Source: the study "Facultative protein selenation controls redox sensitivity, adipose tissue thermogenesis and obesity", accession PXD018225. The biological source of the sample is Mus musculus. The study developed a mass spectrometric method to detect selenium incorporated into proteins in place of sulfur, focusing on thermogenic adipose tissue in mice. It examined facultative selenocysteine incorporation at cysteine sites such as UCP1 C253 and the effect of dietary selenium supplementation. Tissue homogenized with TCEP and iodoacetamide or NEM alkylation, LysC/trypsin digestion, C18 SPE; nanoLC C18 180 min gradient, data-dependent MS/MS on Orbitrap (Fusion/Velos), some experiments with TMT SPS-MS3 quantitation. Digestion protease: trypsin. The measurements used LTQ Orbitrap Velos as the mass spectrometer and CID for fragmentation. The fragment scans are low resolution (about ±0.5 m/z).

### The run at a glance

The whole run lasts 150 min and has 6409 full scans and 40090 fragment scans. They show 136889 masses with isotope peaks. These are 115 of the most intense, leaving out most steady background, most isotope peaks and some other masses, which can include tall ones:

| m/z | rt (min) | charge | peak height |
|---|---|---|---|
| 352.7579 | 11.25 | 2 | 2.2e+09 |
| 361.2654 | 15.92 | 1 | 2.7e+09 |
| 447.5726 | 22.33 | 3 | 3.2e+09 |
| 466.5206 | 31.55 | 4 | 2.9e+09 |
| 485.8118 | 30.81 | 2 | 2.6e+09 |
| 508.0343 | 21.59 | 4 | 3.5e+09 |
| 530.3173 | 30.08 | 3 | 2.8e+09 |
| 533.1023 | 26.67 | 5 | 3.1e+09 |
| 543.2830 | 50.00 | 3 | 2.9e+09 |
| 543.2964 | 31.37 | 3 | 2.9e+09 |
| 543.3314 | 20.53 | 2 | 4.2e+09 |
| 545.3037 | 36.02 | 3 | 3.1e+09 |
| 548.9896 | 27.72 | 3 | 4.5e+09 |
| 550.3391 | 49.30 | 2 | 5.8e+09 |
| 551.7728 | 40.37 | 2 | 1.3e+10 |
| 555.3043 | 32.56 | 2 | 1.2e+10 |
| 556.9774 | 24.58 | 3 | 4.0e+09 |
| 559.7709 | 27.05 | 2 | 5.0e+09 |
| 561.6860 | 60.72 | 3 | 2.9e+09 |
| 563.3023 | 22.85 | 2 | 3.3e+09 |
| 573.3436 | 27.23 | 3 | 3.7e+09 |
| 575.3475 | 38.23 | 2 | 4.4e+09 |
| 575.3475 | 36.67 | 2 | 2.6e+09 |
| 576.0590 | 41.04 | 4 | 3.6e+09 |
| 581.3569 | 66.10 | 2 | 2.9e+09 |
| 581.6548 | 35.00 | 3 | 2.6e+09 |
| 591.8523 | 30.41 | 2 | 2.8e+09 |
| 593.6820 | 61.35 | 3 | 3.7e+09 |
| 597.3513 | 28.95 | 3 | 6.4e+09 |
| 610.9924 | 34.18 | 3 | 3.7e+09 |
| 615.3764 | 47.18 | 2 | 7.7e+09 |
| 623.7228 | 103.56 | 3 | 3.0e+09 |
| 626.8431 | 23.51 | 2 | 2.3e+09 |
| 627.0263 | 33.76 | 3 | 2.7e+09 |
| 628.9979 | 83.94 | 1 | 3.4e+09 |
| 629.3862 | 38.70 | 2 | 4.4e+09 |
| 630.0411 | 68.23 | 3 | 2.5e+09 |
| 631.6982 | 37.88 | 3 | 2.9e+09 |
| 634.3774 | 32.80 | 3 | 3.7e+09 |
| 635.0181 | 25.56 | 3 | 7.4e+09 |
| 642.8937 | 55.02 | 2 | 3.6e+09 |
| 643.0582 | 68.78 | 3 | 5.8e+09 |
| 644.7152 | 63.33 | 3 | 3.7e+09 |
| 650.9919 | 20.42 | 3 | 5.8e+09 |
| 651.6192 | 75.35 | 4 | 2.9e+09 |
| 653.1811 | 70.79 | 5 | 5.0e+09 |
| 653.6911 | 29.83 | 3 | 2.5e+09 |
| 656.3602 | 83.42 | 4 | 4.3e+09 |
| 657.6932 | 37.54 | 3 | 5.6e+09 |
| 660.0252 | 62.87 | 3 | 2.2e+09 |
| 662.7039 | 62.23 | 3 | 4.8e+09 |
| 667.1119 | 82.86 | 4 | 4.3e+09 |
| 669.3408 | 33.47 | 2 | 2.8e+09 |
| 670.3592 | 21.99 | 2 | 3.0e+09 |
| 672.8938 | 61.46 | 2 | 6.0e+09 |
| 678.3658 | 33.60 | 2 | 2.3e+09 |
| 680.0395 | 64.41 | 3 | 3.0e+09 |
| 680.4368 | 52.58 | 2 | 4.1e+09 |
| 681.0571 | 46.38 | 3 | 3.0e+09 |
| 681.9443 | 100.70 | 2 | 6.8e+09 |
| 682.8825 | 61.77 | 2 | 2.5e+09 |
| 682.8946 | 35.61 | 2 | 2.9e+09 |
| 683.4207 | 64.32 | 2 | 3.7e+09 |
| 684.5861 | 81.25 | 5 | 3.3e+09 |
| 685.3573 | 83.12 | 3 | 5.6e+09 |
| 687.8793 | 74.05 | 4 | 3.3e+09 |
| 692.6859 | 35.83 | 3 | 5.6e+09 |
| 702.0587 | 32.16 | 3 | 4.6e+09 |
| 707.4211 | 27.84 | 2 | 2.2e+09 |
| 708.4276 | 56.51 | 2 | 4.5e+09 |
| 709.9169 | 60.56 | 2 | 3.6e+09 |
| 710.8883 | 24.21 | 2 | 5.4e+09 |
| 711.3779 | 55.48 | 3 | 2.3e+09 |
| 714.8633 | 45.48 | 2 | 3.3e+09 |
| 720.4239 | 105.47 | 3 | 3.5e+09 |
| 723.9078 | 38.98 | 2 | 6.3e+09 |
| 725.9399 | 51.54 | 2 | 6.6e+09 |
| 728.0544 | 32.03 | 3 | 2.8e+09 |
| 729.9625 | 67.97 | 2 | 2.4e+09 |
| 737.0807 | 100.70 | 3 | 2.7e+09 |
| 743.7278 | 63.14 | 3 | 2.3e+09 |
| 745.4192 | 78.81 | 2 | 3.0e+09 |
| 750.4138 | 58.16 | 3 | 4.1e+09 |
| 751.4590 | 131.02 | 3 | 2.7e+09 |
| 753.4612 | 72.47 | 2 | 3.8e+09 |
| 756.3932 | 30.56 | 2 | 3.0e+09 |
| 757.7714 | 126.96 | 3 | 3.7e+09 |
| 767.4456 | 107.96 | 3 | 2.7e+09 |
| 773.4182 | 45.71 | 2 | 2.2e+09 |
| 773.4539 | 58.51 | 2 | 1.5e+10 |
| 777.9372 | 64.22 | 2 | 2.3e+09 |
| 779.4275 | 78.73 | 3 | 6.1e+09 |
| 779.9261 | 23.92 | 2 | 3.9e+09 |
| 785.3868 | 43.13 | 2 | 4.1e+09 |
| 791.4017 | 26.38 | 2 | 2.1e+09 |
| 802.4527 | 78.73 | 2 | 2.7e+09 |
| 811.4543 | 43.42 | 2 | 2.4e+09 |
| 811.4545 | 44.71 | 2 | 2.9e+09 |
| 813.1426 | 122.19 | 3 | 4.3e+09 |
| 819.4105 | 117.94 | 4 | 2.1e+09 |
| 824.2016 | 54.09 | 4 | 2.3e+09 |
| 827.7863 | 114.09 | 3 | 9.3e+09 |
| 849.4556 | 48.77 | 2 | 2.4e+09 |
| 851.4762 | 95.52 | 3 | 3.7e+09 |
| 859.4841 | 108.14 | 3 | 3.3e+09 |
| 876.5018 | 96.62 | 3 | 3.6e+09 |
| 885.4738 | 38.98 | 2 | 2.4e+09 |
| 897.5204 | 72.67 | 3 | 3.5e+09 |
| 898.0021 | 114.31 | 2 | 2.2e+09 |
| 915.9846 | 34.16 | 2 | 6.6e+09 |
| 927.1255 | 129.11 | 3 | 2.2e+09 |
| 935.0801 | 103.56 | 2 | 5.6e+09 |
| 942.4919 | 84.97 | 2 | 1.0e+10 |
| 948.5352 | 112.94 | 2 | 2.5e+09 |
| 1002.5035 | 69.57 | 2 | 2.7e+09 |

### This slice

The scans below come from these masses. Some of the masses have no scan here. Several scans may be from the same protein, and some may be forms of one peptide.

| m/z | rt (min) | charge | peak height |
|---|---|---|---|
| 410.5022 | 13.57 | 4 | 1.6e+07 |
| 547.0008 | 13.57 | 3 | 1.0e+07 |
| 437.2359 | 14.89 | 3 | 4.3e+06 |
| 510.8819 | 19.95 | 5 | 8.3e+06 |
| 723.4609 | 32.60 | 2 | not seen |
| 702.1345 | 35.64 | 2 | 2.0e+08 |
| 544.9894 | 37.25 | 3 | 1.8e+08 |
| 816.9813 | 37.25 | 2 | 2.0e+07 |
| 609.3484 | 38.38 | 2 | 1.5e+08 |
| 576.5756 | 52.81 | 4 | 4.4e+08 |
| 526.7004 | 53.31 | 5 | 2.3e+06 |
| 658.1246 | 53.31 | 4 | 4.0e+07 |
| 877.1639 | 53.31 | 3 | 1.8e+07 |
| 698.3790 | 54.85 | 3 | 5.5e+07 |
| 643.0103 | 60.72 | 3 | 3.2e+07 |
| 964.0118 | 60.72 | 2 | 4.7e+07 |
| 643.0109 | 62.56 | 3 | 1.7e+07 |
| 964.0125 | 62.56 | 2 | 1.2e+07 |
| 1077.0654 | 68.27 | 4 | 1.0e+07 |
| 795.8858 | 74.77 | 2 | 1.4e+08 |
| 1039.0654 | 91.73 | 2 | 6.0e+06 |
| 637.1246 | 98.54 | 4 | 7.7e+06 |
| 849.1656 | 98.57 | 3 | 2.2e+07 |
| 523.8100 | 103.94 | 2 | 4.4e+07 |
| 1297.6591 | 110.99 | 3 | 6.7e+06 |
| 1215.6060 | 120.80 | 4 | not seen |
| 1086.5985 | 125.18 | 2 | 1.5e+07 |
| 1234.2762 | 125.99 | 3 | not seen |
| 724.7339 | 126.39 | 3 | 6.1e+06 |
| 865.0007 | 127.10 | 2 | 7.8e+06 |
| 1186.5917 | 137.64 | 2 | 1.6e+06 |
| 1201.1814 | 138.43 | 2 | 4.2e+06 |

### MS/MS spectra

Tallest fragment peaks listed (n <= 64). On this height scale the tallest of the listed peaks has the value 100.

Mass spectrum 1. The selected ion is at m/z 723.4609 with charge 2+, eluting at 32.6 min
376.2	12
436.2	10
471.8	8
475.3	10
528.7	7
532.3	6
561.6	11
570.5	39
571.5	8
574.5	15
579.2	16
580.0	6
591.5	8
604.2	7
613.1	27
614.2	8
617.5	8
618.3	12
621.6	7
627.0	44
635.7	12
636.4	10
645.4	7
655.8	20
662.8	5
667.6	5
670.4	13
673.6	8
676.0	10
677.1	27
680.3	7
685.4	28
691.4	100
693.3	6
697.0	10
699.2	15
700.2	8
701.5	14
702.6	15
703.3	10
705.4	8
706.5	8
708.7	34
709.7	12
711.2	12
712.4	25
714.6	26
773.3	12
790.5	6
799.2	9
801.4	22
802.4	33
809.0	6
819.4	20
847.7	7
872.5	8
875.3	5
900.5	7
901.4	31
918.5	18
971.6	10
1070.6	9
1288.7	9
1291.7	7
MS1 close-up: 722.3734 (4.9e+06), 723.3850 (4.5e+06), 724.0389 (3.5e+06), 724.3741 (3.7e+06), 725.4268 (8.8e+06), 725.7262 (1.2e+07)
Assigned peaks: 376.2 y1, 475.3 y2, 532.3 b3, 574.5 y3, 645.4 b4, 673.6 y4, 714.6 precursor-H2O^2, 773.3 b5, 801.4 y5, 872.5 b6, 971.6 b7, 1070.6 b8
Peptide: [TMT6plex]-STNIQVVVK[TMT6plex] (secure, 99%)
From: DNA mismatch repair protein Mlh1 (Mlh1, Q9JK91)

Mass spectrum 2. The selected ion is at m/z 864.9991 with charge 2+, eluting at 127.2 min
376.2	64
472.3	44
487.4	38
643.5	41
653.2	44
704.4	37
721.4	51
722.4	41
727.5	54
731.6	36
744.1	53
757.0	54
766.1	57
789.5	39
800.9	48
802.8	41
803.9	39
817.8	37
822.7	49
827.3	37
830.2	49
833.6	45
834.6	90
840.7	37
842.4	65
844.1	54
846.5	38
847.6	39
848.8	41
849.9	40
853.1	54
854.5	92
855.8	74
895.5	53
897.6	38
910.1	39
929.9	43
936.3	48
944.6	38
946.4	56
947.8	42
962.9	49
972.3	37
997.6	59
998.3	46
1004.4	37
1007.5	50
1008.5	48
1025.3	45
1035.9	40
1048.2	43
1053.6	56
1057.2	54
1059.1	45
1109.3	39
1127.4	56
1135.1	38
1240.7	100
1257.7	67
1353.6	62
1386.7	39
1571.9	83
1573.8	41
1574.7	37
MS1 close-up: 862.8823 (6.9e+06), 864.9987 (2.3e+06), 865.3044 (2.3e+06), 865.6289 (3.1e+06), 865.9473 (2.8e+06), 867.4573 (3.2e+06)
Assigned peaks: 376.2 y1, 472.3 b2, 731.6 y4, 855.8 precursor-H2O^2, 1007.5 y6, 1240.7 b8, 1257.7 y8, 1353.6 b9, 1386.7 y9
Peptide: [TMT6plex]-LESYFEELLK[TMT6plex] (secure, 99%)
From: Transcription intermediary factor 1-alpha (Trim24, Q64127)

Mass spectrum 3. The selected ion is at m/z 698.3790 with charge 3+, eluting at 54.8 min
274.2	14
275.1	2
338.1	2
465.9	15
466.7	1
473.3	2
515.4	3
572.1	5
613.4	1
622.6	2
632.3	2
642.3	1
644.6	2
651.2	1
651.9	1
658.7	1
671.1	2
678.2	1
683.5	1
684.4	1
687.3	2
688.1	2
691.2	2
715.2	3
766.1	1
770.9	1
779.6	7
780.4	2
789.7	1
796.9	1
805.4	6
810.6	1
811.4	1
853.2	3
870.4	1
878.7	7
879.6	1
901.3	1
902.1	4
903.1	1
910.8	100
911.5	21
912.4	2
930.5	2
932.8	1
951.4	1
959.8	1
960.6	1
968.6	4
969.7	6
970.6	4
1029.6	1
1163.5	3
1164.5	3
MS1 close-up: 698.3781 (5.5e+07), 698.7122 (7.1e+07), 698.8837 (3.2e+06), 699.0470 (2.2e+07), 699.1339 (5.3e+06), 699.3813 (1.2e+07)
Assigned peaks: 274.2 y2, 465.9 b3^2, 515.4 b4^2, 572.1 b5^2, 622.6 b6^2, 715.2 b8^2, 779.6 b9^2, 853.2 b10^2, 910.8 b11^2, 1163.5 y10
Peptide: [TMT6plex]-C[Nethylmaleimide]K[TMT6plex]DVLTGQEFDVR (secure, 99%)
From: Glycerol-3-phosphate dehydrogenase, mitochondrial (Gpd2, Q64521)

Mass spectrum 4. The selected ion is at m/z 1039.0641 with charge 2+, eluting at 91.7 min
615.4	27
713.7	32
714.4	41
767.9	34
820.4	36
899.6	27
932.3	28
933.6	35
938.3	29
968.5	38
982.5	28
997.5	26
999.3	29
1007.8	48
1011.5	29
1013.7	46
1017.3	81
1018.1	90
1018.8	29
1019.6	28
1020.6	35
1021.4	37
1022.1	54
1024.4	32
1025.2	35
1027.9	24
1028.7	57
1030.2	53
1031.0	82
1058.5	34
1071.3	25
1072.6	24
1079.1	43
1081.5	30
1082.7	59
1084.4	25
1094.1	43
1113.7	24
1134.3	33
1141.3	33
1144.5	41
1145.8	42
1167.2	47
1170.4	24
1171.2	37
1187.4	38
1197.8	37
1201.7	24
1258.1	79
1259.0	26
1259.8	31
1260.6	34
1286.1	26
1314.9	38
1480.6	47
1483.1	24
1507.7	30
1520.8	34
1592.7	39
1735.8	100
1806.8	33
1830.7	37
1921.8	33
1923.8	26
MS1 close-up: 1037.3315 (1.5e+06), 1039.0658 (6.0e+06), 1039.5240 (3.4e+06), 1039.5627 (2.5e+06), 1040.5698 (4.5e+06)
Assigned peaks: 615.4 y5, 932.3 b6, 1030.2 precursor-H2O^2, 1058.5 y9, 1145.8 y10, 1201.7 b9-H2O
Peptide: [TMT6plex]-ISQNFLSSINEEITPR (probable, 90%)
From: Breakpoint cluster region protein (Bcr, Q6PAJ1)

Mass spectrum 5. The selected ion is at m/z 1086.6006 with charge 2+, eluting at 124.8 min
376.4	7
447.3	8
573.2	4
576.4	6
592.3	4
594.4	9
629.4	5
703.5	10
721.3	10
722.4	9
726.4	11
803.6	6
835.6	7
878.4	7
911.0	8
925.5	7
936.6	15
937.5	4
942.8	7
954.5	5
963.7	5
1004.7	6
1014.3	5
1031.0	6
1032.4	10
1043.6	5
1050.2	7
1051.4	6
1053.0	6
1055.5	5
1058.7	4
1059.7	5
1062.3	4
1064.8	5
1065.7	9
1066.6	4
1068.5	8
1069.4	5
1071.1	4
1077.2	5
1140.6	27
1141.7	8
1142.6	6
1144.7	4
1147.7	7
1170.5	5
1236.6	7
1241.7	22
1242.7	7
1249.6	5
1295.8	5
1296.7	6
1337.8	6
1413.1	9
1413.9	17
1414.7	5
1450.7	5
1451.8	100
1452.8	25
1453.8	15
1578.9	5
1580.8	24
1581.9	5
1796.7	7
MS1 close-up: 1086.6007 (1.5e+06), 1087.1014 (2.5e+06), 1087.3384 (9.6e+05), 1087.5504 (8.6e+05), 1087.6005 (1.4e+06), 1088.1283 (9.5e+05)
Assigned peaks: 447.3 y2, 592.3 b5, 594.4 y3, 721.3 b6, 722.4 y4, 726.4 y11^2, 835.6 y5, 936.6 y6, 937.5 y6 M+1, 954.5 y15^2, 1032.4 b9, 1065.7 y7-H2O, 1140.6 y8, 1141.7 y8 M+1, 1236.6 b11, 1241.7 y9, 1242.7 y9 M+1, 1450.7 b13, 1451.8 y11, 1452.8 y11 M+1, 1578.9 b14, 1580.8 y12, 1581.9 y12 M+1
Peptide: TYLDVEPITGFTLQFAK[TMT6plex] (secure, 99%)
From: Platelet glycoprotein 4 (Cd36, Q08857)

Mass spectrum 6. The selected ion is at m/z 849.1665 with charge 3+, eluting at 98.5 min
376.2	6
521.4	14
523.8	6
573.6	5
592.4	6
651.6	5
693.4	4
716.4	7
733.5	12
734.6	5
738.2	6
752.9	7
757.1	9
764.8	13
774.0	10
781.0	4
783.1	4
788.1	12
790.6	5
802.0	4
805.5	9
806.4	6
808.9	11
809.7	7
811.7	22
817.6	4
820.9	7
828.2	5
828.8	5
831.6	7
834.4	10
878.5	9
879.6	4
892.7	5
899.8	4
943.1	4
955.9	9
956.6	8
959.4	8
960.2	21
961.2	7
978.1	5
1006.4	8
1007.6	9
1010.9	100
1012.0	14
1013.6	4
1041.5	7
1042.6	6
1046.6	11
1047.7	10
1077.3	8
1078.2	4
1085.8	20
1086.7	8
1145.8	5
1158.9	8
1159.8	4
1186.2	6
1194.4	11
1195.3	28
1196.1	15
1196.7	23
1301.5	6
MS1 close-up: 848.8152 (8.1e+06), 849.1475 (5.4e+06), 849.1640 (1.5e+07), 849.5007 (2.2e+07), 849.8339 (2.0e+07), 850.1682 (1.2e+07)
Assigned peaks: 376.2 y1, 521.4 b3 or b8^2, 573.6 y6^2, 592.4 b4, 693.4 b5, 733.5 y2, 734.6 y2 M+1, 834.4 y10^2, 878.5 b7, 879.6 b7 M+1, 1041.5 b8, 1046.6 y5, 1077.3 y16^2, 1085.8 b16^2, 1145.8 y6
Peptide: [TMT6plex]-YGAATANYMEVVSLLK[TMT6plex]K[TMT6plex] (secure, 99%)
From: Glycerol-3-phosphate dehydrogenase, mitochondrial (Gpd2, Q64521)

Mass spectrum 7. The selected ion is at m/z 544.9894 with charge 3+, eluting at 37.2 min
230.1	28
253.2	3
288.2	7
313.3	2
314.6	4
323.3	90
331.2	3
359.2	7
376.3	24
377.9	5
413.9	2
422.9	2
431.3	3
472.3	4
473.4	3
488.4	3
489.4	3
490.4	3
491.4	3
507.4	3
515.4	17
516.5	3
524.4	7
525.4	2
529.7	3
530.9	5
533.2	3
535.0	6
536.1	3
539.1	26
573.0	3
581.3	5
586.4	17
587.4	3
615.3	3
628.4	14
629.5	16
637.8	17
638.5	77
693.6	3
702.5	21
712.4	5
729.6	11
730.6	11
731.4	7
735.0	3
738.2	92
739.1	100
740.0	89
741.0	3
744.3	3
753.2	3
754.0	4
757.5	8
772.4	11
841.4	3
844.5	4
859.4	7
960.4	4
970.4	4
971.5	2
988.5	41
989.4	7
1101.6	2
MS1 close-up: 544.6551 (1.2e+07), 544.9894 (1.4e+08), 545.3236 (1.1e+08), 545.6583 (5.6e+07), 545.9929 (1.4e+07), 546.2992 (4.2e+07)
Assigned peaks: 323.3 y3^2, 331.2 a1, 359.2 b1, 376.3 y1, 431.3 y5^2, 472.3 b2, 515.4 y6-H2O^2 or y2-NH3, 524.4 y6^2, 539.1 precursor-H2O^3, 581.3 y7^2, 586.4 b3, 587.4 b3 M+1, 628.4 y3-NH3, 629.5 b8^2, 637.8 y8^2, 757.5 y4-NH3, 772.4 b4, 841.4 b5-H2O, 844.5 y5-NH3, 859.4 b5, 970.4 b6-H2O, 988.5 b6, 989.4 b6 M+1, 1101.6 b7
Peptide: [TMT6plex]-ELNWSELRK[TMT6plex] (secure, 99%)
From: Glycerol-3-phosphate dehydrogenase, mitochondrial (Gpd2, Q64521)

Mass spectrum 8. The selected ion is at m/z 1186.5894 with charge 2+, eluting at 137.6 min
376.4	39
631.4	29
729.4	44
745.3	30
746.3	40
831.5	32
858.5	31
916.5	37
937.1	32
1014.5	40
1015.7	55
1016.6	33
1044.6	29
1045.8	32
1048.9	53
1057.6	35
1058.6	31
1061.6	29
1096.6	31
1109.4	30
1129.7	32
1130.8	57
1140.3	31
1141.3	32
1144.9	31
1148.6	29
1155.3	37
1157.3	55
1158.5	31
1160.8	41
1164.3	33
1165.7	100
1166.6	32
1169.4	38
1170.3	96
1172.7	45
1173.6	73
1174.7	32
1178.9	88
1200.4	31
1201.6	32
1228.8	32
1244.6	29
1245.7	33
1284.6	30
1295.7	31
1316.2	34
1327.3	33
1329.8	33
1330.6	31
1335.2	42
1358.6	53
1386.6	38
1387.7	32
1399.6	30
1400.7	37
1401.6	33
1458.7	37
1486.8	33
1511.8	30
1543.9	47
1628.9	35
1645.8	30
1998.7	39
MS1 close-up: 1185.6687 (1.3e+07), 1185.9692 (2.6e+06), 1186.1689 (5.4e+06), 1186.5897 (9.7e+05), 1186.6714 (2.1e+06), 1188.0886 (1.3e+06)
Assigned peaks: 376.4 y1, 745.3 b4, 1014.5 y6 or y14^2, 1044.6 b7, 1172.7 b8, 1358.6 b9, 1399.6 y9
Peptide: [TMT6plex]-DC[Nethylmaleimide]GDEVAQWFTNYLK[TMT6plex] (probable, 90%)
From: Mitochondrial amidoxime reducing component 2 (Mtarc2, Q922Q1)

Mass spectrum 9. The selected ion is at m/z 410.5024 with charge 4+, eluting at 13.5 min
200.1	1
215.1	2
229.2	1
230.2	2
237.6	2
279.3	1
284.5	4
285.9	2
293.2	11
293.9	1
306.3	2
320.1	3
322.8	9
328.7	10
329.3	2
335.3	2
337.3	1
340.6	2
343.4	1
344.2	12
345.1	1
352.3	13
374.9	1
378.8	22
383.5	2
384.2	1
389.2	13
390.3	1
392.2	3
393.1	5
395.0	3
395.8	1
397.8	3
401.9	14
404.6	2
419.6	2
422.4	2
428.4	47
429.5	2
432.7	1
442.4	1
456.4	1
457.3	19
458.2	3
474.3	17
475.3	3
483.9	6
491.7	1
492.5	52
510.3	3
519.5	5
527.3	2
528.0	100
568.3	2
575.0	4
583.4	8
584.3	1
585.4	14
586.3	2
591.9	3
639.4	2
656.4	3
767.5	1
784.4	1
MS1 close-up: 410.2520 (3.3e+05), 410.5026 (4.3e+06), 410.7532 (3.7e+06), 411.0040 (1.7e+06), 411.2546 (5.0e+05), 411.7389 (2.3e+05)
Assigned peaks: 293.2 b3^2, 328.7 y6^3 or b4^2, 335.3 y3^2, 344.2 b1, 352.3 y7^3, 378.8 y4^2, 428.4 y5^2, 457.3 b2, 458.2 b2 M+1, 492.5 y6^2, 528.0 y7^2, 568.3 b3-NH3, 585.4 b3, 586.3 b3 M+1, 591.9 y8^2, 656.4 b4
Peptide: [TMT6plex]-NLQAQVSHRK[TMT6plex] (secure, 99%)
From: Peroxisomal acyl-coenzyme A oxidase 1 (Acox1, Q9R0H0)

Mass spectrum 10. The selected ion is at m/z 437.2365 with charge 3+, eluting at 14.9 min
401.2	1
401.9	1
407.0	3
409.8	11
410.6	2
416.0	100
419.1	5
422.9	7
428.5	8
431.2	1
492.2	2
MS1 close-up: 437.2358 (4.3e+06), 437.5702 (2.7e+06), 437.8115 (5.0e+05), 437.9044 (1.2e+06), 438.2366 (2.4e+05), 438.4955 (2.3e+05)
Assigned peaks: 409.8 y6^2, 492.2 b2
Peptide: [TMT6plex]-M[Oxidation]DNYRIPR (uncertain, 60%)
From: Peroxisomal acyl-coenzyme A oxidase 1 (Acox1, Q9R0H0), if the peptide is right

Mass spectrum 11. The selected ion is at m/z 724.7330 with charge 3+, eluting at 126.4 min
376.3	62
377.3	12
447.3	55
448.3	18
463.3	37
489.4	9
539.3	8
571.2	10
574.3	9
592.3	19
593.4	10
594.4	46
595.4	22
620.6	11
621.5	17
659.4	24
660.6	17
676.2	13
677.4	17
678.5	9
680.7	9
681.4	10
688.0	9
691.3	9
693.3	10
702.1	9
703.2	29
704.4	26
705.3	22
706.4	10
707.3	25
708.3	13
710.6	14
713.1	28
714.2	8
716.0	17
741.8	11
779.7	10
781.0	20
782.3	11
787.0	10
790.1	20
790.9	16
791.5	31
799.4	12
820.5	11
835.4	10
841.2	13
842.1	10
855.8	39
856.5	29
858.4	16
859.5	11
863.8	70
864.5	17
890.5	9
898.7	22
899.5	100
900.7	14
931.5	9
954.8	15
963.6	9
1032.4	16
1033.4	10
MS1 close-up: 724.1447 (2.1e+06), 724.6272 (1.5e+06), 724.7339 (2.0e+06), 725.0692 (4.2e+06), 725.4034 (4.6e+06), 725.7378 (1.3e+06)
Same neutral mass as scan 5, in a different charge state, but 2 min later. Shared peaks include that scan's b5, b9, y2, y3, y5 and y15^2.
Assigned peaks: 376.3 y1, 377.3 y1 M+1, 447.3 y2, 448.3 y2 M+1, 574.3 b5-H2O, 592.3 b5, 594.4 y3, 595.4 y3 M+1, 621.5 y9^2, 790.1 b14^2, 835.4 y5, 863.8 b15^2, 931.5 b8, 954.8 y15^2, 1032.4 b9, 1033.4 b9 M+1
Peptide: TYLDVEPITGFTLQFAK[TMT6plex] (secure, 99%)
From: Platelet glycoprotein 4 (Cd36, Q08857)

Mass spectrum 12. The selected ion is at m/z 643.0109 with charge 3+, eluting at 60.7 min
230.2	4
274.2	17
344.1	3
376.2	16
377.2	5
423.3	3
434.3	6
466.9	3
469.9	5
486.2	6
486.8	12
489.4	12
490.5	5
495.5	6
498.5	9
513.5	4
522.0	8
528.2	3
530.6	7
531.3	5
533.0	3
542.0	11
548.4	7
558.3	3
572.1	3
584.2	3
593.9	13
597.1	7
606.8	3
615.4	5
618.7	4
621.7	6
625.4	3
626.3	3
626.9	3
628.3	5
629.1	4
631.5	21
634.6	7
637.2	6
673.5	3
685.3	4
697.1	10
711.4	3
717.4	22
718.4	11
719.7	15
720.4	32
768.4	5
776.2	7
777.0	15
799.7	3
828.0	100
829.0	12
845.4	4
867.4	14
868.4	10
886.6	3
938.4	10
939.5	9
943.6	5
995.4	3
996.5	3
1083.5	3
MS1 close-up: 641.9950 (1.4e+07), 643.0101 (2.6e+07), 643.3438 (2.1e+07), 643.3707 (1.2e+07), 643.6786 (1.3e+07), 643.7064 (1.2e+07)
Assigned peaks: 376.2 y1, 423.3 y4^2, 489.4 y2, 490.5 y2 M+1, 495.5 y6^2, 498.5 b7^2, 542.0 b8^2, 717.4 y3, 718.4 y3 M+1, 719.7 b10^2, 768.4 b4, 845.4 y4, 867.4 b5, 938.4 b6, 995.4 b7
Peptide: [TMT6plex]-M[Oxidation]YDLVAGSQC[Nethylmaleimide]LK[TMT6plex] (secure, 99%)
From: Glycerol-3-phosphate dehydrogenase, mitochondrial (Gpd2, Q64521)

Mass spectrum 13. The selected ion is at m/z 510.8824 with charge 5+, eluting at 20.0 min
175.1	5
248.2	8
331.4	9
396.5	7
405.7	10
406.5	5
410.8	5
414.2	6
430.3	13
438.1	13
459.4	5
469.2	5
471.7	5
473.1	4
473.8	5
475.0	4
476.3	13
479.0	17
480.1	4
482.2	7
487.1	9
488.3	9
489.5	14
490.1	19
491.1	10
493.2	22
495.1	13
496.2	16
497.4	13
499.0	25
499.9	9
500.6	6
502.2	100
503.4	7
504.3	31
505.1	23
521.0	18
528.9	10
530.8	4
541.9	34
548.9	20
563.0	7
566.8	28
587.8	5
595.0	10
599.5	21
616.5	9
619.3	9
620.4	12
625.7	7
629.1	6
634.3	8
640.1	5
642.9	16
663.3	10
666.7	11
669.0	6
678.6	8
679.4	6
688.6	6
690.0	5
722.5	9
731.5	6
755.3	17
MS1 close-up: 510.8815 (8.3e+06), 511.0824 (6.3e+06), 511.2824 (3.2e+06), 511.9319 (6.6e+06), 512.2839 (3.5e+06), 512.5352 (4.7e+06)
Assigned peaks: 175.1 y1, 430.3 y4, 504.3 y14^3, 521.0 b9^2, 563.0 y11^2, 616.5 y6, 619.3 y18^3, 620.4 y12^2, 642.9 y19^3
Peptide: [TMT6plex]-RPAAAASADRDDRGPPTSVAALR (secure, 99%)
From: Breakpoint cluster region protein (Bcr, Q6PAJ1)

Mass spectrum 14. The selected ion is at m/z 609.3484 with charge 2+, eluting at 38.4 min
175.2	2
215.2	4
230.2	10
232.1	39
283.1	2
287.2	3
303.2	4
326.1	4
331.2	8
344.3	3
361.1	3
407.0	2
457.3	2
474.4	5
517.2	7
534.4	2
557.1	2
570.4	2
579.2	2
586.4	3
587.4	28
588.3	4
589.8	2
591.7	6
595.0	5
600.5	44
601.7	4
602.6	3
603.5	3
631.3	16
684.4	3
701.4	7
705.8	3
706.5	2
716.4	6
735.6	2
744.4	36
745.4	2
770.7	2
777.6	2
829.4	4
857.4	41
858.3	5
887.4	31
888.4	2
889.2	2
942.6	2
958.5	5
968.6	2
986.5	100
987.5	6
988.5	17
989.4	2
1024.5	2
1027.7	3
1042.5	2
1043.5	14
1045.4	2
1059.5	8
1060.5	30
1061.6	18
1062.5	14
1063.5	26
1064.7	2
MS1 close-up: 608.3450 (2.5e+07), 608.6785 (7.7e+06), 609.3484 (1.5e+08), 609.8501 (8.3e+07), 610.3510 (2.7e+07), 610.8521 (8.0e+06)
Assigned peaks: 232.1 y2, 303.2 a1, 331.2 b1, 361.1 y3, 474.4 y4, 517.2 b2, 587.4 y5, 588.3 y5 M+1, 600.5 precursor-H2O^2, 631.3 b3, 701.4 y6, 716.4 a4, 744.4 b4, 745.4 b4 M+1, 857.4 b5, 858.3 b5 M+1, 887.4 y7, 888.4 y7 M+1, 958.5 a6, 968.6 b6-H2O, 986.5 b6, 987.5 b6 M+1, 1043.5 b7
Peptide: [TMT6plex]-TWNLIEGR (secure, 99%)
From: p21-activated protein kinase-interacting protein 1 (Pak1ip1, Q9DCE5)

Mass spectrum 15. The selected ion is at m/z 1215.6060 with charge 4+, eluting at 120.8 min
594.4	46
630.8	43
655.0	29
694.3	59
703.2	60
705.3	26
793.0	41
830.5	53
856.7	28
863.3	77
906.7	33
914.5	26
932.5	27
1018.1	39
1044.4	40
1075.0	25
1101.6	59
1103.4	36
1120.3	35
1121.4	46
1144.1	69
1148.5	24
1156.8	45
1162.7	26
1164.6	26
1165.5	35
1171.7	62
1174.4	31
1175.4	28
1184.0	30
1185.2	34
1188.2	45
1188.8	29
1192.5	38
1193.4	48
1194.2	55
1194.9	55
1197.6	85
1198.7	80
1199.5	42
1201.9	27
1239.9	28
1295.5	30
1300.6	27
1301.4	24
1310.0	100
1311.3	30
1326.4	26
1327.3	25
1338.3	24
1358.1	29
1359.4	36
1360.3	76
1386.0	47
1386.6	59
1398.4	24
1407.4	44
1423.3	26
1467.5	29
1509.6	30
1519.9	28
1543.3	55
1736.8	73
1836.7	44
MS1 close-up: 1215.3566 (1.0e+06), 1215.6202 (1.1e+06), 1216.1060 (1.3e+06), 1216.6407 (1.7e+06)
Assigned peaks: 630.8 b7^2, 703.2 y7, 914.5 y9-NH3 or b11^2, 1044.4 y10, 1101.6 y11, 1188.2 b17^2, 1360.3 y25^2, 1386.0 b33^3, 1423.3 y37^3, 1467.5 y28^2, 1509.6 b23-H2O^2 or b23-NH3^2
Peptide: [TMT6plex]-MDDK[TMT6plex]NVVPIC[Nethylmaleimide]QPSAGVHIVMPGYYSPENMGLLDPATSDGR selected as M+2 (probable, 85%)
From: Glycerol-3-phosphate dehydrogenase, mitochondrial (Gpd2, Q64521)

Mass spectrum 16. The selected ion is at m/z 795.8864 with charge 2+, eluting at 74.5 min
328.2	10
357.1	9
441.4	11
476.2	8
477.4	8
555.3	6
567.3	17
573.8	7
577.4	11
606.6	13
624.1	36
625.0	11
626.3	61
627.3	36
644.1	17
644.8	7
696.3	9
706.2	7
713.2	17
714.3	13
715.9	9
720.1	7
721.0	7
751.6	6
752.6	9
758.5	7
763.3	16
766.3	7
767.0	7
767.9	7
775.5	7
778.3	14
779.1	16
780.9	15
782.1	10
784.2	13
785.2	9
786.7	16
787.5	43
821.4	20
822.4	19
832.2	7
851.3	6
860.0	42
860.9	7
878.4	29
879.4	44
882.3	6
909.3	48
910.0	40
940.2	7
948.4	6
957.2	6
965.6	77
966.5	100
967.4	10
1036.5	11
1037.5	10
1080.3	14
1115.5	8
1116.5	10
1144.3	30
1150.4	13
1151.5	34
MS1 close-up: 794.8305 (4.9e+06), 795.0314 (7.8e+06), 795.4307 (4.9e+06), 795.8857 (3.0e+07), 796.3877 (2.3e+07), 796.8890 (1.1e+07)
Assigned peaks: 328.2 b2, 441.4 b3, 476.2 y4, 555.3 b4, 577.4 y5, 626.3 b5, 696.3 b6-NH3, 706.2 y6-H2O, 713.2 b6, 786.7 precursor-H2O^2, 821.4 y7, 878.4 y8, 948.4 y9-NH3, 965.6 y9, 1036.5 y10, 1115.5 b10, 1150.4 y11
Peptide: C[Nethylmaleimide]VINASGPFTDSVR (secure, 99%)
From: Glycerol-3-phosphate dehydrogenase, mitochondrial (Gpd2, Q64521)

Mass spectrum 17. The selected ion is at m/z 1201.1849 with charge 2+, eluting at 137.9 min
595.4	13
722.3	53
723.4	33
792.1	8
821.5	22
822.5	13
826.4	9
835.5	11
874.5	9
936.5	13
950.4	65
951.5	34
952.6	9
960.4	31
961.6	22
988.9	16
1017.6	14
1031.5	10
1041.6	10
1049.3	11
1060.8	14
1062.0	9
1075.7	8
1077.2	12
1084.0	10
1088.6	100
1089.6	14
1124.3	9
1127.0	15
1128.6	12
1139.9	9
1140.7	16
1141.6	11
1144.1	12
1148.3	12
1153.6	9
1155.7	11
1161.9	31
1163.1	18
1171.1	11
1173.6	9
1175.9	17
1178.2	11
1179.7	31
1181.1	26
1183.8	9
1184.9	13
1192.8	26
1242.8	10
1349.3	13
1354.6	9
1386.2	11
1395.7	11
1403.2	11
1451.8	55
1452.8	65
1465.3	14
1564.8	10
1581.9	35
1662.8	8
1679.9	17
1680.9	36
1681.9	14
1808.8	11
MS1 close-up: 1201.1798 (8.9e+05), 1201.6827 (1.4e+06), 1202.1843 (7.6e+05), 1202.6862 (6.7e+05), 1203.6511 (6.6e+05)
Against scan 5, the neutral mass is about 229.17 Da heavier. Recurring here: scan 5's y5, y6, y8 and y11. Shifted by that mass: scan 5's b5 to 821.5, b6 to 950.4.
Assigned peaks: 722.3 b4 or y4, 821.5 b5, 822.5 b5 M+1, 835.5 y5, 936.5 y6, 950.4 b6, 951.5 b6 M+1, 1140.7 y8, 1141.6 y8 M+1, 1451.8 y11, 1679.9 y13 or b13
Peptide: [TMT6plex]-TYLDVEPITGFTLQFAK[TMT6plex] (secure, 99%)
From: Platelet glycoprotein 4 (Cd36, Q08857)

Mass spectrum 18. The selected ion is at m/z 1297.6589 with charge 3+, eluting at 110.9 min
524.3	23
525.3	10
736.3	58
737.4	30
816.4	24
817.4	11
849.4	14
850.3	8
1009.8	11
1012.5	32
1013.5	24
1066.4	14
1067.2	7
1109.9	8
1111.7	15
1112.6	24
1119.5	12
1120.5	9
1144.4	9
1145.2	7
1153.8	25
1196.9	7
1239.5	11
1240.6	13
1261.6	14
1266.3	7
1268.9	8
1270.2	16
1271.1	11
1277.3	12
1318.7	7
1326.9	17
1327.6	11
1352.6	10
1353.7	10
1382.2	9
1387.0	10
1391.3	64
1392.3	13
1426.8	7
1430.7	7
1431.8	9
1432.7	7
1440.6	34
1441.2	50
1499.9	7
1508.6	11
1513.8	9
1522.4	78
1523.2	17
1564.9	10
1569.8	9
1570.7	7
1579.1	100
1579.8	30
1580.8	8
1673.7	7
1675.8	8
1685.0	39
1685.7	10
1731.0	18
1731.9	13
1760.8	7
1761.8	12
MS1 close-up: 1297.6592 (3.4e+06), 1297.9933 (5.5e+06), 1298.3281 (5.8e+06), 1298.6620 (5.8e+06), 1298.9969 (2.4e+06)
Assigned peaks: 524.3 y4, 525.3 y4 M+1, 736.3 y6, 737.4 y6 M+1, 816.4 b5, 817.4 b5 M+1, 849.4 y7, 850.3 y7 M+1, 1009.8 b17^2, 1012.5 y8, 1013.5 y8 M+1, 1066.4 b18^2, 1109.9 b19^2, 1111.7 y9, 1119.5 b8, 1120.5 b8 M+1, 1196.9 b21^2, 1239.5 y10, 1261.6 b22-NH3^2 or b22-H2O^2, 1270.2 b22^2, 1326.9 b23^2, 1352.6 y11, 1387.0 y25^2, 1430.7 b11, 1440.6 b25^2, 1499.9 y12, 1673.7 y14, 1760.8 y15
Peptide: [TMT6plex]-SDRIDAMTPTLGSSNNQLSSSFLQVYIPDYSVR (probable, 90%)
From: Metal transporter CNNM2 (Cnnm2, Q3TWN3)

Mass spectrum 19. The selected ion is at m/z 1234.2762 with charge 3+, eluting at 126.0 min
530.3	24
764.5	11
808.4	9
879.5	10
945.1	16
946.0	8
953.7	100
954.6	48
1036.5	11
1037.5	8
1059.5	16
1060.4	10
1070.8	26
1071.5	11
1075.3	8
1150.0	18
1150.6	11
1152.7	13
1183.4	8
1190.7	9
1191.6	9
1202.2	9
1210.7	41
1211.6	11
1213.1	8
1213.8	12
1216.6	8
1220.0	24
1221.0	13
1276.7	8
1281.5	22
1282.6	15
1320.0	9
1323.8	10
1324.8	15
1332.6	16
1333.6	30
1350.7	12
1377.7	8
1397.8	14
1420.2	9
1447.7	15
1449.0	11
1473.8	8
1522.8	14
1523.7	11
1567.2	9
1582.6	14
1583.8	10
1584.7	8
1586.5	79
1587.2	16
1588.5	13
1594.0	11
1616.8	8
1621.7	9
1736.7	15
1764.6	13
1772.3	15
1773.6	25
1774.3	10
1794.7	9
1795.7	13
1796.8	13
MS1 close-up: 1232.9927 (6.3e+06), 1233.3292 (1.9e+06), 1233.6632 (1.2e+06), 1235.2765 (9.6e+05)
Assigned peaks: -
Peptide: no reliable match

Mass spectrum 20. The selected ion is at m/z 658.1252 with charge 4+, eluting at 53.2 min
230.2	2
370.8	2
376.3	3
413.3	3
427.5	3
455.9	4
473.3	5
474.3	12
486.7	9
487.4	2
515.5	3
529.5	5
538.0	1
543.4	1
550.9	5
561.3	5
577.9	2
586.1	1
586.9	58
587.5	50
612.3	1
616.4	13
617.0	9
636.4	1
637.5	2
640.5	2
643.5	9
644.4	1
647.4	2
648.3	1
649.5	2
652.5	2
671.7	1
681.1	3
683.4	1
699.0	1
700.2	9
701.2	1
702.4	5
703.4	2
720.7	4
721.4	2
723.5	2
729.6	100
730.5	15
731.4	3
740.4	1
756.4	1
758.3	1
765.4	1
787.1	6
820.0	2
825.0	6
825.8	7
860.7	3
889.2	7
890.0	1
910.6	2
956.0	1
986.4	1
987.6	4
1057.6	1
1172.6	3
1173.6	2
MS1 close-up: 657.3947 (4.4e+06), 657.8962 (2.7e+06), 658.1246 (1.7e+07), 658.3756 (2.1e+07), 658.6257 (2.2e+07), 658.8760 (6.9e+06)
Assigned peaks: 370.8 b5^2, 376.3 y1, 427.5 b6^2, 455.9 b7^2, 486.7 y10^3 or y6^2, 529.5 b8^2, 550.9 y7^2, 586.9 b9^2, 616.4 y8^2, 643.5 b15^3, 681.1 y9^2, 700.2 b11^2, 702.4 y4, 703.4 y4 M+1, 729.6 y10^2, 787.1 y11^2, 860.7 y12^2, 889.2 y13^2, 910.6 b7, 1172.6 b9, 1173.6 b9 M+1
Peptide: [TMT6plex]-RILAGLGFDPEMQNRPTQK[TMT6plex] (secure, 99%)
From: ATP-binding cassette sub-family F member 1 (Abcf1, Q6P542)

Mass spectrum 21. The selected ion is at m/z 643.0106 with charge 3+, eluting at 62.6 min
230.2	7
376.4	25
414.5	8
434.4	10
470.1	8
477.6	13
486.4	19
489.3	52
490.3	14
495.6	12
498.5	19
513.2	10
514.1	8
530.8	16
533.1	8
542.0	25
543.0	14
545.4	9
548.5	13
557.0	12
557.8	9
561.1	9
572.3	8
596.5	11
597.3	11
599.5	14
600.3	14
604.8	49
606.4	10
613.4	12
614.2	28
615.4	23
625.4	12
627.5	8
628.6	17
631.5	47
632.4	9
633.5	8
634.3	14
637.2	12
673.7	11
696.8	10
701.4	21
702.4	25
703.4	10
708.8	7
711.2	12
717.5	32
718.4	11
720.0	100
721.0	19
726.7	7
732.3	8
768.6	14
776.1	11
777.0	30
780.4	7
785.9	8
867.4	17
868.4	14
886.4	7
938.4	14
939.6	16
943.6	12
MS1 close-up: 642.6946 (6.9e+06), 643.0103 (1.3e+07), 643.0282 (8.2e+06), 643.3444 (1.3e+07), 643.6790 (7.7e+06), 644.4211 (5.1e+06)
Same precursor as scan 12, but 2 min later. Recurring here: scan 12's b6, b7^2, b8^2, b10^2, y1, y2, y3 and y6^2.
Assigned peaks: 376.4 y1, 470.1 b6^2, 489.3 y2, 490.3 y2 M+1, 495.6 y6^2, 498.5 b7^2, 530.8 y7^2, 542.0 b8^2, 717.5 y3, 718.4 y3 M+1, 720.0 b10^2, 768.6 b4, 776.1 y11^2, 867.4 b5, 938.4 b6
Peptide: [TMT6plex]-M[Oxidation]YDLVAGSQC[Nethylmaleimide]LK[TMT6plex] (secure, 99%)
From: Glycerol-3-phosphate dehydrogenase, mitochondrial (Gpd2, Q64521)

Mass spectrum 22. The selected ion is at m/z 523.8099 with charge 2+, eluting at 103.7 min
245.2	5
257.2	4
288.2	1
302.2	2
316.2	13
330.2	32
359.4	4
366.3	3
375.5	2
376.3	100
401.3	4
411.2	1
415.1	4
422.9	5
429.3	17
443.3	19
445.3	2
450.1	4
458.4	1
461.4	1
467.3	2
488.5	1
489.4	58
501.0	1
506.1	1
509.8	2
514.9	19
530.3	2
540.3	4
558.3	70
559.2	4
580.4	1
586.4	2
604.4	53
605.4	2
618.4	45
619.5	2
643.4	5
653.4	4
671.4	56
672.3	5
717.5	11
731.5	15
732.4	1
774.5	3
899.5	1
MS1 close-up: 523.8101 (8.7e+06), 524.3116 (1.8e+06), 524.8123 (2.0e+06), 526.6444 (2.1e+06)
Assigned peaks: -
Peptide: no reliable match

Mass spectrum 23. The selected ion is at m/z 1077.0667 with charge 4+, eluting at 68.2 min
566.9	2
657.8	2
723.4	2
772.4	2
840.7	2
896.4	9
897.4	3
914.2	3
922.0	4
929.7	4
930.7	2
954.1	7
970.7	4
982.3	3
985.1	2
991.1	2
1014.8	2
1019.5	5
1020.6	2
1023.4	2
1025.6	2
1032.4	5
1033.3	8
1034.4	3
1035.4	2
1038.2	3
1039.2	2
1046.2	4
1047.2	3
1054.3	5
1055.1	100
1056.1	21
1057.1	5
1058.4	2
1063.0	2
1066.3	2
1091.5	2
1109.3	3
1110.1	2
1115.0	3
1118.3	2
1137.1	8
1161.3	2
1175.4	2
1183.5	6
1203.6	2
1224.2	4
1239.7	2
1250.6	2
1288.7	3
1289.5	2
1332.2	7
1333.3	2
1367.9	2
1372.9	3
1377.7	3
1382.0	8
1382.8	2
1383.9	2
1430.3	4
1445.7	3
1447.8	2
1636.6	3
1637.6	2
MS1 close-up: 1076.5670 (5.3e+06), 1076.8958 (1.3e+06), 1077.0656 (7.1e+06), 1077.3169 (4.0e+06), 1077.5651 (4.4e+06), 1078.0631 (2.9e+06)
Assigned peaks: 896.4 y7, 897.4 y7 M+1, 1033.3 y8, 1034.4 y8 M+1, 1224.2 b18^2, 1382.0 b21^2 or y24^2
Peptide: [TMT6plex]-EGK[TMT6plex]PVYISLPHFLHASPDVSEPIEGLHPNEDEHR selected as M+1 (secure, 98%)
From: Platelet glycoprotein 4 (Cd36, Q08857)

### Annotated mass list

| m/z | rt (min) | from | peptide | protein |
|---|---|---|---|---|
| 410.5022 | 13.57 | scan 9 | [TMT6plex]-NLQAQVSHRK[TMT6plex] | Acox1 |
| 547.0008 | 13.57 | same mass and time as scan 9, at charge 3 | [TMT6plex]-NLQAQVSHRK[TMT6plex] | Acox1 |
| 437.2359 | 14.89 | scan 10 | [TMT6plex]-M[Oxidation]DNYRIPR (uncertain) | Acox1, if the peptide is right |
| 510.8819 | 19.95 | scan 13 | [TMT6plex]-RPAAAASADRDDRGPPTSVAALR | Bcr |
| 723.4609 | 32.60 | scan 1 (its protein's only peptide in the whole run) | [TMT6plex]-STNIQVVVK[TMT6plex] | Mlh1 (rests on one peptide) |
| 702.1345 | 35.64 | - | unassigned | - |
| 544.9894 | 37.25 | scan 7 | [TMT6plex]-ELNWSELRK[TMT6plex] | Gpd2 |
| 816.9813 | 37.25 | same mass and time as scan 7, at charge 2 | [TMT6plex]-ELNWSELRK[TMT6plex] | Gpd2 |
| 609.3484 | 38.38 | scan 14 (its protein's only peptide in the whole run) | [TMT6plex]-TWNLIEGR | Pak1ip1 (rests on one peptide) |
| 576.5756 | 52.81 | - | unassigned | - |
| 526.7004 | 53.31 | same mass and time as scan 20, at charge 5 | [TMT6plex]-RILAGLGFDPEMQNRPTQK[TMT6plex] | Abcf1 |
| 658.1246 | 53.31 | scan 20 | [TMT6plex]-RILAGLGFDPEMQNRPTQK[TMT6plex] | Abcf1 |
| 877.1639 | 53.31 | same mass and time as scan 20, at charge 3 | [TMT6plex]-RILAGLGFDPEMQNRPTQK[TMT6plex] | Abcf1 |
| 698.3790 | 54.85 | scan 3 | [TMT6plex]-C[Nethylmaleimide]K[TMT6plex]DVLTGQEFDVR | Gpd2 |
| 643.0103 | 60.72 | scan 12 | [TMT6plex]-M[Oxidation]YDLVAGSQC[Nethylmaleimide]LK[TMT6plex] | Gpd2 |
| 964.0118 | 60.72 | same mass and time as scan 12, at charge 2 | [TMT6plex]-M[Oxidation]YDLVAGSQC[Nethylmaleimide]LK[TMT6plex] | Gpd2 |
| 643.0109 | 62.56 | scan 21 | [TMT6plex]-M[Oxidation]YDLVAGSQC[Nethylmaleimide]LK[TMT6plex] | Gpd2 |
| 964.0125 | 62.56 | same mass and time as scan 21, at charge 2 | [TMT6plex]-M[Oxidation]YDLVAGSQC[Nethylmaleimide]LK[TMT6plex] | Gpd2 |
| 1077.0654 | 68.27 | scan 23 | [TMT6plex]-EGK[TMT6plex]PVYISLPHFLHASPDVSEPIEGLHPNEDEHR selected as M+1 | Cd36 |
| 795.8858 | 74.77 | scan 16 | C[Nethylmaleimide]VINASGPFTDSVR | Gpd2 |
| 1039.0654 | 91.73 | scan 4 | [TMT6plex]-ISQNFLSSINEEITPR | Bcr |
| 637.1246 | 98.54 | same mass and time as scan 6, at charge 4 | [TMT6plex]-YGAATANYMEVVSLLK[TMT6plex]K[TMT6plex] | Gpd2 |
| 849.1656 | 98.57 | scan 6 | [TMT6plex]-YGAATANYMEVVSLLK[TMT6plex]K[TMT6plex] | Gpd2 |
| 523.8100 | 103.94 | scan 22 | unassigned | - |
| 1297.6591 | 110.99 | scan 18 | [TMT6plex]-SDRIDAMTPTLGSSNNQLSSSFLQVYIPDYSVR | Cnnm2 |
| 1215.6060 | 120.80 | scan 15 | [TMT6plex]-MDDK[TMT6plex]NVVPIC[Nethylmaleimide]QPSAGVHIVMPGYYSPENMGLLDPATSDGR selected as M+2 | Gpd2 |
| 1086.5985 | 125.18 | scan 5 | TYLDVEPITGFTLQFAK[TMT6plex] | Cd36 |
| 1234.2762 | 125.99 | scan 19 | unassigned | - |
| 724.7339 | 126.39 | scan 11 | TYLDVEPITGFTLQFAK[TMT6plex] | Cd36 |
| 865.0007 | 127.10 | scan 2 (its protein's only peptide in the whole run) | [TMT6plex]-LESYFEELLK[TMT6plex] | Trim24 (rests on one peptide) |
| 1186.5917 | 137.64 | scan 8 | [TMT6plex]-DC[Nethylmaleimide]GDEVAQWFTNYLK[TMT6plex] | Mtarc2 |
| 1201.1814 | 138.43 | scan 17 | [TMT6plex]-TYLDVEPITGFTLQFAK[TMT6plex] | Cd36 |

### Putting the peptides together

- Scans 3, 6, 7, 12, 15, 16 and 21: 6 peptides of Glycerol-3-phosphate dehydrogenase, mitochondrial (Gpd2, Q64521). These scans cover residues 179-190, 239-255, 270-282, 285-298, 300-339 and 580-588 of its 727 residues.
- Scans 4 and 13: 2 peptides of Breakpoint cluster region protein (Bcr, Q6PAJ1). These scans cover residues 133-155 and 679-694 of its 1270 residues.
- Scans 5, 11, 17 and 23: 2 peptides of Platelet glycoprotein 4 (Cd36, Q08857). These scans cover residues 335-385 of its 472 residues.